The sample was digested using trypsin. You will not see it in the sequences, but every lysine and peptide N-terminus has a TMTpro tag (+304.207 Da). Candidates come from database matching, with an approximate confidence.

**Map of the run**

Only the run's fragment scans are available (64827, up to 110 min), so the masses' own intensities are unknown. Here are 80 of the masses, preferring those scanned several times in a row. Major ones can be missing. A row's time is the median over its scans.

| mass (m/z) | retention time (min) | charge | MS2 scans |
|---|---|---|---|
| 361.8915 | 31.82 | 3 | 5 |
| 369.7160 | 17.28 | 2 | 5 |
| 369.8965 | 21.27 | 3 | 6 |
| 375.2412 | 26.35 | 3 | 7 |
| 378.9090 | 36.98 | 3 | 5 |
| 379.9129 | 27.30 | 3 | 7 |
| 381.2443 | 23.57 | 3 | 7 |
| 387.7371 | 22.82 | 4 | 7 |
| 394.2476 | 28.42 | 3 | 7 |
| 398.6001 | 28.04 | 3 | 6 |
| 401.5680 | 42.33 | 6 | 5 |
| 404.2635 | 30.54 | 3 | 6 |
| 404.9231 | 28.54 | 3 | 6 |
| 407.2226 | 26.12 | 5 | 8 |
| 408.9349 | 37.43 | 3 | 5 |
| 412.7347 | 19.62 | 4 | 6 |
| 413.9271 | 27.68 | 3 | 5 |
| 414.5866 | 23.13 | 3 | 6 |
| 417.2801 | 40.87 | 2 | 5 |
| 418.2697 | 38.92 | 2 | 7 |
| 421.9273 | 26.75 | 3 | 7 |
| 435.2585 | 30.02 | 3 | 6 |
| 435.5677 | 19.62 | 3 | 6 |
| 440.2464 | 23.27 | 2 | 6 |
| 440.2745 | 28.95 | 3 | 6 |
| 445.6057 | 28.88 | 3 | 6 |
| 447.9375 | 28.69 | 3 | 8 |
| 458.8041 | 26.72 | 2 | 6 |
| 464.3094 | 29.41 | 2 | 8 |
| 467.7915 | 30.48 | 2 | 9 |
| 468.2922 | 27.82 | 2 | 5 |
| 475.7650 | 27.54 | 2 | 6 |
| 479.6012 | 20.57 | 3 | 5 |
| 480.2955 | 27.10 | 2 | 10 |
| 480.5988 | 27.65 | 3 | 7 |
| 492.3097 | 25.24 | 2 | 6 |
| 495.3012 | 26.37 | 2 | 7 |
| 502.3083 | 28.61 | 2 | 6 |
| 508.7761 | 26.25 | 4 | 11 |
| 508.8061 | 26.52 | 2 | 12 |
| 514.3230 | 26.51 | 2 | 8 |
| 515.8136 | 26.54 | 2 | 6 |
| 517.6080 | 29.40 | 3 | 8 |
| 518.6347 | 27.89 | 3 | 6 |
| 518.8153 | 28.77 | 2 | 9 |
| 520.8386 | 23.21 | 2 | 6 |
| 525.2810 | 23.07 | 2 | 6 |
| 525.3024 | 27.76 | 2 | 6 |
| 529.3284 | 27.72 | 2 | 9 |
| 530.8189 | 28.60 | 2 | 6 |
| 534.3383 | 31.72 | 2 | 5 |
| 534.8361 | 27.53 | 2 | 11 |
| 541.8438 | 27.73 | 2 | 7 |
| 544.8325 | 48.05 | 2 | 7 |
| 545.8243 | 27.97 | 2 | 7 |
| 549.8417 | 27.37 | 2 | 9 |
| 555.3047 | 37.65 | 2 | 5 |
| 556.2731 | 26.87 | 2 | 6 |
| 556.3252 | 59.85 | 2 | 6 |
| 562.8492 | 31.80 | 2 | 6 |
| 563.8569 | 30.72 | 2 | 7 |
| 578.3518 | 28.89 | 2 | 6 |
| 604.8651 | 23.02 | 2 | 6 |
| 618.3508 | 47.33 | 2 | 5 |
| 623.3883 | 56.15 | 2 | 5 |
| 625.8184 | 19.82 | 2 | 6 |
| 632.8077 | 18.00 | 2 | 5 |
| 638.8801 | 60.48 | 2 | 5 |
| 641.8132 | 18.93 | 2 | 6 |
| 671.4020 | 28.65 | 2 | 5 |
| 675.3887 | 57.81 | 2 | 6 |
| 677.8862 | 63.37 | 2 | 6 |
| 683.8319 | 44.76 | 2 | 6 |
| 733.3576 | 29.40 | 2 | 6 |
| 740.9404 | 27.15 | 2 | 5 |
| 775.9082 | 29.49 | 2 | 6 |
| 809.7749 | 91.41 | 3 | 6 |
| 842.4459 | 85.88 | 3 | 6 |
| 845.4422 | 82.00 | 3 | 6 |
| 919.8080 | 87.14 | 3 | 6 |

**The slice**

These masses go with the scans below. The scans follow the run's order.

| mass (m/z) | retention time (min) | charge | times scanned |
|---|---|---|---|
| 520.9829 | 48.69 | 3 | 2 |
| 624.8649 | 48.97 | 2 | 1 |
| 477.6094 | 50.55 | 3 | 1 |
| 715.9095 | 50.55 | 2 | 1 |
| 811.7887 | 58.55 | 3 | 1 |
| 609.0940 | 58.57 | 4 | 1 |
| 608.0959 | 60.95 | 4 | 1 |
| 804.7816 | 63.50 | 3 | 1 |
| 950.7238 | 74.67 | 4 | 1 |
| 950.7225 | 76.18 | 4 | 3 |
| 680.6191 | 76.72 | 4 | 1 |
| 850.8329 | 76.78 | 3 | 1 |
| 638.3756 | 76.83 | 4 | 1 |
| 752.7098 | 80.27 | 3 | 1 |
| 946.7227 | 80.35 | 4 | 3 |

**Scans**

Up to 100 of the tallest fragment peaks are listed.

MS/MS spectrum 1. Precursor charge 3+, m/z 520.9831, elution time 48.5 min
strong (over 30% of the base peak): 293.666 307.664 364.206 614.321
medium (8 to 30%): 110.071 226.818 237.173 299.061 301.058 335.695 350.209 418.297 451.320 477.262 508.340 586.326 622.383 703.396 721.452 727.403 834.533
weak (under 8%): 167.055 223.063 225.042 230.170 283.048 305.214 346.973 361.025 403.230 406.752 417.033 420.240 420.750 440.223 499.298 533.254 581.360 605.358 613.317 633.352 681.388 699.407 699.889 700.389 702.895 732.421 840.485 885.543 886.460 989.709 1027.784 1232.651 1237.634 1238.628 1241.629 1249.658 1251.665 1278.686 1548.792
Interpreted peaks: 307.664 is b3^2, 614.321 is b3, 364.206 is b4^2, 477.262 is b2, 622.383 is y3, 508.340 is y2, 721.452 is y4, 110.071 is imm(H), 451.320 is y1, 727.403 is b4, 586.326 is a3, 834.533 is y5, 305.214 is intact tag, 420.240 is b1, 605.358 is y3-NH3, 420.750 is b5^2, 840.485 is b5, 699.407 is a4
Ranking:
1. DGHLIVNGK - 99%

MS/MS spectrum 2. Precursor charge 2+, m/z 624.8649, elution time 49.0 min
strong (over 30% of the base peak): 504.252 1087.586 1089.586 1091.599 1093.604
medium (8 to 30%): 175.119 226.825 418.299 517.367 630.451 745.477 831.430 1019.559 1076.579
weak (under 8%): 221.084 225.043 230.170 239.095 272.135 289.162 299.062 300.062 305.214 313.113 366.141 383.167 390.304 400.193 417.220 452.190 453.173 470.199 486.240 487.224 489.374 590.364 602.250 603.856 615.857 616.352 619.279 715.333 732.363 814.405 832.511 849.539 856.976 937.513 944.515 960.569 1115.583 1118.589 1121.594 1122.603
Interpreted peaks: 504.252 is y4, 745.477 is b4, 418.299 is b1, 517.367 is b2, 831.430 is y7, 630.451 is b3, 175.119 is y1, 390.304 is a1, 272.135 is y2-NH3, 305.214 is intact tag, 616.352 is p-NH3^2, 619.279 is y5, 732.363 is y6, 832.511 is b5, 615.857 is p-H2O^2, 487.224 is y4-NH3, 960.569 is b6, 289.162 is y2, 400.193 is y3-NH3, 486.240 is y4-H2O, 417.220 is y3, 602.250 is y5-NH3, 489.374 is a2, 814.405 is y7-NH3, 715.333 is y6-NH3
Ranking:
1. IVIDSQNR - 75%
2. IVLDSQNR - 20%

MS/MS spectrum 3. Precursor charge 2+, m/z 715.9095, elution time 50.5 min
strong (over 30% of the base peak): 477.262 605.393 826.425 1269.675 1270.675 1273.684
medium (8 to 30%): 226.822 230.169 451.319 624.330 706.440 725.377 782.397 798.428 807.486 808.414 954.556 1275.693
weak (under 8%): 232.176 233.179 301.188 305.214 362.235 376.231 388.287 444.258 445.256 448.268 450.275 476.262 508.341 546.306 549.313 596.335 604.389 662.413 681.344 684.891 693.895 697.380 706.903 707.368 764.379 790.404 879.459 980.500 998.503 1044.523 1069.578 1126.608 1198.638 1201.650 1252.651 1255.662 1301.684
Interpreted peaks: 605.393 is y3, 826.425 is b5, 477.262 is b2, 725.377 is b4, 706.440 is y4, 451.319 is y1, 624.330 is b3, 954.556 is y6, 808.414 is b5-H2O, 798.428 is a5, 807.486 is y5, 305.214 is intact tag, 362.235 is b1, 706.903 is p-H2O^2, 596.335 is a3, 508.341 is y2, 707.368 is b4-H2O, 980.500 is b7, 697.380 is a4, 1069.578 is y7
Ranking:
1. GDFTTPGK - 99%

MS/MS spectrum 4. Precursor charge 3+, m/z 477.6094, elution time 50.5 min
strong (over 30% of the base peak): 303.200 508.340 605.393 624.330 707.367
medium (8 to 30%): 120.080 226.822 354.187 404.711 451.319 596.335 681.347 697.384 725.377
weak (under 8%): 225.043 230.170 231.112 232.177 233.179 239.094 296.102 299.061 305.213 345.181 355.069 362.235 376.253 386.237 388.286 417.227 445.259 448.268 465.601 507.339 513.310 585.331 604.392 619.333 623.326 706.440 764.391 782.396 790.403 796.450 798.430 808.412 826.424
Same neutral mass as scan 3, in a different charge state and at about the same time. Shared peaks include scan 3's b1, b3, b4, b5, y1, y2, y3 and y4.
Interpreted peaks: 508.340 is y2, 303.200 is y3^2, 605.393 is y3, 707.367 is b4-H2O, 624.330 is b3, 451.319 is y1, 725.377 is b4, 120.080 is imm(F), 596.335 is a3, 697.384 is a4, 362.235 is b1, 305.213 is intact tag, 826.424 is b5, 808.412 is b5-H2O, 798.430 is a5, 706.440 is y4
Ranking:
1. GDFTTPGK - 99%

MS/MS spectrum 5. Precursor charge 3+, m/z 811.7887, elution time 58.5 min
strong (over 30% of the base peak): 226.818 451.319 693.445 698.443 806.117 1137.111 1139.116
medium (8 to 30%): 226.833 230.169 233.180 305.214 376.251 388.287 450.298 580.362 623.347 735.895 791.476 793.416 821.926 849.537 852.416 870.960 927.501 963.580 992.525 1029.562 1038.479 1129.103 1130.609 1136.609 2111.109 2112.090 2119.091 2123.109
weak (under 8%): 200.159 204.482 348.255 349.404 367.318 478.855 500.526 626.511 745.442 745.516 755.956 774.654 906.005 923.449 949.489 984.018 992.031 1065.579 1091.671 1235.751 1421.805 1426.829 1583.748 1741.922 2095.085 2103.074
Interpreted peaks: 451.319 is y1, 693.445 is y3, 806.117 is p-NH3^3, 698.443 is y7^2, 376.251 is b1, 852.416 is b5, 1038.479 is b7, 580.362 is y2, 305.214 is intact tag, 870.960 is b11^2, 849.537 is y5, 992.525 is y12-NH3^2, 1029.562 is y13^2, 963.580 is y6, 623.347 is b3, 791.476 is y9^2, 735.895 is b8^2, 927.501 is b12^2, 906.005 is y11^2, 348.255 is a1, 992.031 is b13^2, 755.956 is y8^2, 923.449 is b6
Ranking:
1. AGW[Trp->Kynurenin]NDADKNGVLEK - 90%

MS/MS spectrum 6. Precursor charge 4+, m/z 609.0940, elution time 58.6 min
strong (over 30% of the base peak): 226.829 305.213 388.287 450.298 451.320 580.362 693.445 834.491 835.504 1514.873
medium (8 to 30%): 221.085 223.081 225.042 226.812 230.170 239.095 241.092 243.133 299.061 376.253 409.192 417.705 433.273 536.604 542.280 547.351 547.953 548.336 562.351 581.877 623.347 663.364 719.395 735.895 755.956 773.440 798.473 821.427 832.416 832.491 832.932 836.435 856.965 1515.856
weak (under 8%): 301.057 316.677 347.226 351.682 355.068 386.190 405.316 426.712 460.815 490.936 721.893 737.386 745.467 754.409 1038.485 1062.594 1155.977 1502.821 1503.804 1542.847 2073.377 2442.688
The same neutral mass as scan 5, at another charge and at about the same time. Recurring here: scan 5's b1, b3, b7, b8^2, y1, y2, y3 and y8^2.
Interpreted peaks: 451.320 is y1, 693.445 is y3, 580.362 is y2, 305.213 is intact tag, 433.273 is b2, 821.427 is b10^2, 376.253 is b1, 623.347 is b3, 562.351 is y2-H2O, 755.956 is y8^2, 735.895 is b8^2, 1038.485 is b7, 737.386 is b4, 347.226 is y3^2
Ranking:
1. AGW[Trp->Kynurenin]NDADKNGVLEK - 90%

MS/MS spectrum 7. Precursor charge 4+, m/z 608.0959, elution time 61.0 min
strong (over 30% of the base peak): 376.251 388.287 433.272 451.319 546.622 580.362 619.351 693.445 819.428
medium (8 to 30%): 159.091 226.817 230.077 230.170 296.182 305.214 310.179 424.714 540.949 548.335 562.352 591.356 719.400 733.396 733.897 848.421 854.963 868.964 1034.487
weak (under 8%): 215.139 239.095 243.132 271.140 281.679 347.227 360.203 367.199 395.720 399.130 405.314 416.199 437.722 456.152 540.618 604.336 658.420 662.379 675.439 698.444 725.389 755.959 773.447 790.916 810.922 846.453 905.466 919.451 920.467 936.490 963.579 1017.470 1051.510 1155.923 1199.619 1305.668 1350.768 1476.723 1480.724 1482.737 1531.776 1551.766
Against scan 5, the neutral mass is about 3.99 Da lighter. The peaks in common include scan 5's b1, y1, y2, y3, y6, y7^2 and y8^2. Shifted by that mass, divided by the ion's charge: scan 5's b3 to 619.351, b5 to 848.421, b6 to 919.451, b7 to 1034.487, b8^2 to 733.897.
Interpreted peaks: 693.445 is y3, 580.362 is y2, 451.319 is y1, 433.272 is b2, 619.351 is b3, 819.428 is b10^2, 376.251 is b1, 848.421 is b5, 305.214 is intact tag, 733.897 is b8^2, 733.396 is b4, 591.356 is a3, 562.352 is y2-H2O, 230.077 is int. ND, 159.091 is imm(W), 1034.487 is b7, 868.964 is b11^2, 719.400 is int. DKNG, 548.335 is int. DK, 790.916 is b9^2, 215.139 is int. LE-CO, 662.379 is int. DKN, 810.922 is b10-NH3^2, 281.679 is y2-H2O^2, 919.451 is b6, 755.959 is y8^2, 347.227 is y3^2, 675.439 is y3-H2O, 243.132 is int. LE, 725.389 is b8-NH3^2, 698.444 is y7^2, 271.140 is int. NGV, 963.579 is y6
Ranking:
1. AGWNDADKNGVLEK - 99%

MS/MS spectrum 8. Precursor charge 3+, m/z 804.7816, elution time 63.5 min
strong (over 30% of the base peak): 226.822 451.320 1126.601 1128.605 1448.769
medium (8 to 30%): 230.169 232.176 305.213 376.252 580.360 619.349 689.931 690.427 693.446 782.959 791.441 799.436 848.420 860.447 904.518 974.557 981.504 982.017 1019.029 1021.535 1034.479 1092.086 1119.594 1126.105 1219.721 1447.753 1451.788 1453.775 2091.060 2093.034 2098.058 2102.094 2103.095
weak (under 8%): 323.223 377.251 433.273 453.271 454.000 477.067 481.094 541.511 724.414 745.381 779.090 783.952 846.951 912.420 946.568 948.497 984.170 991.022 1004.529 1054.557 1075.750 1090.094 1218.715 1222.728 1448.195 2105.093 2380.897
Compared with scan 7, the neutral mass is about 17.03 Da lighter. Recurring here: scan 7's b1, b2, b3, b5, b7, y1, y2 and y3. Shifted by that mass, divided by the ion's charge: scan 7's b11^2 to 860.447, y6 to 946.568, y7^2 to 689.931.
Interpreted peaks: 451.320 is y1, 1448.769 is b8-H2O, 376.252 is b1, 848.420 is b5, 305.213 is intact tag, 580.360 is y2, 782.959 is y9^2, 981.504 is b13^2, 693.446 is y3, 690.427 is y7^2 isotope, 619.349 is b3, 1034.479 is b7, 689.931 is y7^2, 860.447 is b11^2, 1019.029 is y13^2, 982.017 is y12-NH3^2, 433.273 is b2, 946.568 is y6
Ranking:
1. AGWNDADKN[Ammonia-loss]GVLEK - 70%

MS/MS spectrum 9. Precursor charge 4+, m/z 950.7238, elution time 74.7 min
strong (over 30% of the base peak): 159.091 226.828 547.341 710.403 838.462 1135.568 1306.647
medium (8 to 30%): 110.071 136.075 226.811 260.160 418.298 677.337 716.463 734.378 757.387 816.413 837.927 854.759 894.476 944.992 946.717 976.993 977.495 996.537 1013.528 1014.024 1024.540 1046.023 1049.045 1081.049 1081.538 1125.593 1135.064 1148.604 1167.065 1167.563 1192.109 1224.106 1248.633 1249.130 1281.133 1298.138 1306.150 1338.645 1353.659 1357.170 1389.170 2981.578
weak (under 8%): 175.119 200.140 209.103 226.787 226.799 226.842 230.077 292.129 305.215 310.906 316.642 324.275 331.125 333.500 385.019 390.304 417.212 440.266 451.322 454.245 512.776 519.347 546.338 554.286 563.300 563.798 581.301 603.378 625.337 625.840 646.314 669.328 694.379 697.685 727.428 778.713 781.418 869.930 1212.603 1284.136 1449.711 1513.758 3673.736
Interpreted peaks: 838.462 is b4, 547.341 is b2, 159.091 is imm(W), 710.403 is b3, 1167.563 is y22^2 isotope, 418.298 is b1, 1049.045 is y20-CH4SO^2, 1024.540 is b5, 944.992 is y18-CH4SO^2, 977.495 is y18^2 isotope, 1249.130 is y24-CH4SO^2, 1167.065 is y22^2, 1135.064 is y22-CH4SO^2, 1148.604 is y11-CH4SO, 1081.538 is y10-NH3, 1081.049 is y20^2, 976.993 is y18^2, 1281.133 is y24^2, 136.075 is imm(Y), 1125.593 is b6, 110.071 is imm(H), 837.927 is y16-CH4SO^2, 175.119 is y1, 869.930 is y16^2, 1212.603 is y11, 781.418 is y7, 581.301 is y5, 331.125 is int. TNN[Deamidated], 390.304 is a1, 305.215 is intact tag, 519.347 is a2
Ranking:
1. LEYQWTNN[Deamidated]IGDAHTIGTRPDNGM[Oxidation]LSLGVSYR - 20%
2. LEYQWTNNIGDAHTIGTRPDN[Deamidated]GM[Oxidation]LSLGVSYR - 20%
3. LEYQWTNNIGDAHTIGTRPDNGM[Oxidation]LSLGVSYR selected as M+1 - 15%
4. LEYQWTN[Deamidated]NIGDAHTIGTRPDNGM[Oxidation]LSLGVSYR - 10%

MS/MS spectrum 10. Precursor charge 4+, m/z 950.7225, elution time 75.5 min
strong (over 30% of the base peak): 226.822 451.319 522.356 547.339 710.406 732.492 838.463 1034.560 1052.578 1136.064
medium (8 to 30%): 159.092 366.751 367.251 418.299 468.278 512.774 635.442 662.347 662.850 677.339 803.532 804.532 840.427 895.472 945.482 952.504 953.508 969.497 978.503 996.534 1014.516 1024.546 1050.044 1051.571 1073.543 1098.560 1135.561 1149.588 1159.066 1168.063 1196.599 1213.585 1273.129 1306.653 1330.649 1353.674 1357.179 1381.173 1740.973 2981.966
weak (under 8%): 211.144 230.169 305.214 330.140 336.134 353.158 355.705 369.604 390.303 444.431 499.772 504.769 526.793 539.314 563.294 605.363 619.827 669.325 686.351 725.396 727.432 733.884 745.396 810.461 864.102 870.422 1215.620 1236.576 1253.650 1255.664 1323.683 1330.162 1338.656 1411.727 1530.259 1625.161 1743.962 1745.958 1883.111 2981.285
Interpreted peaks: 838.463 is b4, 547.339 is b2, 710.406 is b3, 1034.560 is y10-CH4SO, 159.092 is imm(W), 418.299 is b1, 1149.588 is y11-CH4SO, 1098.560 is y10, 1024.546 is b5, 1213.585 is y11, 1353.674 is b8, 870.422 is y16^2, 563.294 is y5-H2O, 390.303 is a1, 305.214 is intact tag, 330.140 is int. TNN
Ranking:
1. LEYQWTNNIGDAHTIGTRPDN[Deamidated]GM[Oxidation]LSLGVSYR - 40%

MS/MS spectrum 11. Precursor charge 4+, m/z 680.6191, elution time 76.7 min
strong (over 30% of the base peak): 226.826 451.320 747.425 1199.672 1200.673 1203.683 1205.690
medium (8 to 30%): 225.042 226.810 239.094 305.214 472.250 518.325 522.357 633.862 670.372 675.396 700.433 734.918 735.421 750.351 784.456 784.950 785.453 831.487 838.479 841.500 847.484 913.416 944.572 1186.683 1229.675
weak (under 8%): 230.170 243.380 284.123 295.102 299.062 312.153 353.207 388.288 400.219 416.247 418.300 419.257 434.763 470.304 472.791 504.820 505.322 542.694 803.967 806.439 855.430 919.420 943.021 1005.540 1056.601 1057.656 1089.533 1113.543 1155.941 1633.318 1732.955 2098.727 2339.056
Interpreted peaks: 747.425 is b9^2, 633.862 is b6^2, 838.479 is b11-H2O^2, 913.416 is y7, 750.351 is y6, 847.484 is b11^2, 305.214 is intact tag, 803.967 is b10^2, 505.322 is b4^2 isotope, 504.820 is b4^2
Ranking:
1. VKGDEELGGISIYAFNENR - 90%
Likely co-fragmented peptide: GGLEGLLIER/2 at m/z 680.91, with 419.257 is b2, 700.433 is y6, 831.487 is b6, 944.572 is b7, 1057.656 is b8

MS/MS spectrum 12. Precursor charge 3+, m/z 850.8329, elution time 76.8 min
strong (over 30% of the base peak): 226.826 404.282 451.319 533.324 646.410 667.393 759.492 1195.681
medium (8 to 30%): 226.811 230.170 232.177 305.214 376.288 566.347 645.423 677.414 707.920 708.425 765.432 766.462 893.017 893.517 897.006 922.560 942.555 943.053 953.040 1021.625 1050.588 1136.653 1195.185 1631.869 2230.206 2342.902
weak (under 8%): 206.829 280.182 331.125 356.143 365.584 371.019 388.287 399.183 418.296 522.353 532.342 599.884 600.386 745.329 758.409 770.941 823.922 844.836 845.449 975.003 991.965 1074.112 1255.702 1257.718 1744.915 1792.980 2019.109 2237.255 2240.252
Interpreted peaks: 451.319 is y1, 646.410 is b3, 404.282 is b1, 533.324 is b2, 759.492 is b4, 667.393 is y3, 708.425 is y7^2 isotope, 707.920 is y7^2, 305.214 is intact tag, 766.462 is y4, 922.560 is b5, 376.288 is a1, 943.053 is b11^2 isotope, 566.347 is y2, 1136.653 is b7, 893.517 is b10^2 isotope, 765.432 is y8^2, 1050.588 is b13^2, 893.017 is b10^2, 1021.625 is b6, 953.040 is y11^2, 942.555 is b11^2, 600.386 is y5^2 isotope, 1074.112 is y13^2, 599.884 is y5^2, 844.836 is p-H2O^3
Ranking:
1. VEIIYVDSEKVTDK - 99%

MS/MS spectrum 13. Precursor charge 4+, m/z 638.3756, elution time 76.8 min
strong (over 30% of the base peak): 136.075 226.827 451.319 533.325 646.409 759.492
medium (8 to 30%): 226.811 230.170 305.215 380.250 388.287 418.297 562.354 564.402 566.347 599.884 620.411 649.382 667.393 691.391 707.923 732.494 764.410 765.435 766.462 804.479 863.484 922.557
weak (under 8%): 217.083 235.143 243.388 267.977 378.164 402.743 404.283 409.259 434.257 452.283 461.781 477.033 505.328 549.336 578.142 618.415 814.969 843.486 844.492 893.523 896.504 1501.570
Same neutral mass as scan 12, at another charge and at about the same time. The peaks in common include that scan's b5, y1, y2, y3, y4, y5^2, y7^2 and y8^2.
Interpreted peaks: 451.319 is y1, 759.492 is b4, 646.409 is b3, 533.325 is b2, 136.075 is imm(Y), 667.393 is y3, 922.557 is b5, 765.435 is y8^2, 566.347 is y2, 305.215 is intact tag, 707.923 is y7^2, 766.462 is y4, 764.410 is int. DSEK, 599.884 is y5^2, 649.382 is y3-H2O, 562.354 is int. EK, 404.283 is b1, 814.969 is y9^2, 618.415 is a3, 505.328 is a2, 378.164 is int. YVD, 896.504 is y10^2, 217.083 is int. SE
Ranking:
1. VEIIYVDSEKVTDK - 99%

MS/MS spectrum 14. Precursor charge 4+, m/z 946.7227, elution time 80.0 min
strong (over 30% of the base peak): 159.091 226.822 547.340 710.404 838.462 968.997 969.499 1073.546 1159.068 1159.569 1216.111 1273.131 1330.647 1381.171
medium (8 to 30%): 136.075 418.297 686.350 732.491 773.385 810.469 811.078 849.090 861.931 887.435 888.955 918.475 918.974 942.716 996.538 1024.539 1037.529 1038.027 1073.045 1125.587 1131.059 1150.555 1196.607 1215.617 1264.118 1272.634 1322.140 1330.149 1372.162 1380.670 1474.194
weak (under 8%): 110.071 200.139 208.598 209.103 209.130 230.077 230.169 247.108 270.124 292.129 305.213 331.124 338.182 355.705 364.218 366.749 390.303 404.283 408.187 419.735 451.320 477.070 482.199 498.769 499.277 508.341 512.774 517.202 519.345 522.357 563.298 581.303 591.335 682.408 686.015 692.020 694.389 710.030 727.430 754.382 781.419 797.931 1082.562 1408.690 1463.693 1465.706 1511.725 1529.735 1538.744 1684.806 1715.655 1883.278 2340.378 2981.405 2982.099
Interpreted peaks: 838.462 is b4, 1159.569 is y22^2 isotope, 1073.546 is y20^2 isotope, 547.340 is b2, 1330.647 is y25^2 isotope, 159.091 is imm(W), 969.499 is y18^2 isotope, 710.404 is b3, 1159.068 is y22^2, 1381.171 is y26^2 isotope, 1216.111 is y23^2 isotope, 1273.131 is y24^2 isotope, 968.997 is y18^2, 1038.027 is y19^2 isotope, 918.974 is y17^2 isotope, 1073.045 is y20^2, 1196.607 is y11, 1330.149 is y25^2, 1024.539 is b5, 1272.634 is y24^2, 418.297 is b1, 1037.529 is y19^2, 861.931 is y16^2, 918.475 is y17^2, 1215.617 is y23^2, 136.075 is imm(Y), 1380.670 is y26^2, 810.469 is a4, 1372.162 is y26-NH3^2, 1125.587 is b6, 1264.118 is y24-NH3^2, 1150.555 is y22-NH3^2, 781.419 is y7, 110.071 is imm(H), 682.408 is a3, 1082.562 is y10, 1408.690 is y13, 581.303 is y5, 292.129 is int. YQ, 331.124 is int. TN[Deamidated]N, 692.020 is y19^3, 563.298 is y5-H2O, 230.077 is int. N[Deamidated]N, 209.103 is int. AH, 519.345 is a2, 517.202 is int. WTN[Deamidated]N, 390.303 is a1, 408.187 is y3-NH3, 694.389 is y6, 338.182 is y2, 305.213 is intact tag
Ranking:
1. LEYQWTN[Deamidated]NIGDAHTIGTRPDNGMLSLGVSYR - 50%
2. LEYQWTNN[Deamidated]IGDAHTIGTRPDNGMLSLGVSYR - 40%

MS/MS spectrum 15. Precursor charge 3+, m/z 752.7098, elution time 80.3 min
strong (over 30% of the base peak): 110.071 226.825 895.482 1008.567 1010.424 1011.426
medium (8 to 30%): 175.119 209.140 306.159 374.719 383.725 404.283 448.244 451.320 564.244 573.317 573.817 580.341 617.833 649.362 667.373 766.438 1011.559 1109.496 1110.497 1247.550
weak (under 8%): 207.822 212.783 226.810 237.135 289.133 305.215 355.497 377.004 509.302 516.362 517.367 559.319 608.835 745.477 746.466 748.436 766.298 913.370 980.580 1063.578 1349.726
Interpreted peaks: 1011.426 is y8 isotope, 1010.424 is y8, 895.482 is b6, 110.071 is imm(H), 1008.567 is b7, 1110.497 is y9 isotope, 573.817 is b8^2 isotope, 667.373 is b4, 766.438 is b5, 306.159 is y2, 573.317 is b8^2, 175.119 is y1, 564.244 is y4, 1109.496 is y9, 649.362 is b4-H2O, 209.140 is int. HV-CO, 580.341 is b3, 913.370 is y7, 509.302 is b2, 305.215 is intact tag, 237.135 is int. HV, 766.298 is y6, 748.436 is b5-H2O, 289.133 is y2-NH3
Ranking:
1. GFASVEIHVPFSDEEMR selected as M+2 - 99%

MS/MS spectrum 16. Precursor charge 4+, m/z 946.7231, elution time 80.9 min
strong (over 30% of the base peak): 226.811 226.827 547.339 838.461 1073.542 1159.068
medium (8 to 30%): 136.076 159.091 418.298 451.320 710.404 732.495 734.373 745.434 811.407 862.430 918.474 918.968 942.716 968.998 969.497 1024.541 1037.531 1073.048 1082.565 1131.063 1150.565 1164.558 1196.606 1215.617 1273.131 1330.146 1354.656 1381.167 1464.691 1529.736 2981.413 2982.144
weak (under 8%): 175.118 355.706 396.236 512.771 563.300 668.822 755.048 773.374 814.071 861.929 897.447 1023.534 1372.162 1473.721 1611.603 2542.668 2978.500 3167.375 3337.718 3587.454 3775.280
Interpreted peaks: 838.461 is b4, 1159.068 is y22^2, 1073.542 is y20^2 isotope, 547.339 is b2, 969.497 is y18^2 isotope, 159.091 is imm(W), 710.404 is b3, 1082.565 is y10, 1073.048 is y20^2, 1196.606 is y11, 1037.531 is y19^2, 1273.131 is y24^2, 918.968 is y17^2 isotope, 1330.146 is y25^2, 968.998 is y18^2, 1024.541 is b5, 418.298 is b1, 1150.565 is y22-NH3^2, 1354.656 is b8, 1215.617 is y23^2, 918.474 is y17^2, 136.076 is imm(Y), 1473.721 is y27^2, 861.929 is y16^2, 175.118 is y1, 1372.162 is y26-NH3^2
Ranking:
1. LEYQWTNN[Deamidated]IGDAHTIGTRPDNGMLSLGVSYR - 65%
2. LEYQWTN[Deamidated]NIGDAHTIGTRPDNGMLSLGVSYR - 30%

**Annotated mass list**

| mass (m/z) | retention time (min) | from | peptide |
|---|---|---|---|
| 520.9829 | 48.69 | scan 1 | DGHLIVNGK |
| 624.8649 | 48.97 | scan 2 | IVIDSQNR (I or L uncertain) |
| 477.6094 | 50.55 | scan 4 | GDFTTPGK |
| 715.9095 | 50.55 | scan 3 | GDFTTPGK |
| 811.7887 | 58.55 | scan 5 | AGW[Trp->Kynurenin]NDADKNGVLEK |
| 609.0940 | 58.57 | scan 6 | AGW[Trp->Kynurenin]NDADKNGVLEK |
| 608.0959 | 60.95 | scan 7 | AGWNDADKNGVLEK |
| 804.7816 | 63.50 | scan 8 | AGWNDADKN[Ammonia-loss]GVLEK (uncertain) |
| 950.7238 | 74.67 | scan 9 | LEYQWTNN[Deamidated]IGDAHTIGTRPDNGM[Oxidation]LSLGVSYR (only a guess) |
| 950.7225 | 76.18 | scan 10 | LEYQWTNNIGDAHTIGTRPDN[Deamidated]GM[Oxidation]LSLGVSYR (only a guess) |
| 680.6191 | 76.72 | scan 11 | VKGDEELGGISIYAFNENR |
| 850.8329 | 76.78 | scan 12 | VEIIYVDSEKVTDK |
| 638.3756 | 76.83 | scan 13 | VEIIYVDSEKVTDK |
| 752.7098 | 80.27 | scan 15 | GFASVEIHVPFSDEEMR selected as M+2 |
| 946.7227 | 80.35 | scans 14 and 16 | LEYQWTNN[Deamidated]IGDAHTIGTRPDNGMLSLGVSYR (site uncertain) |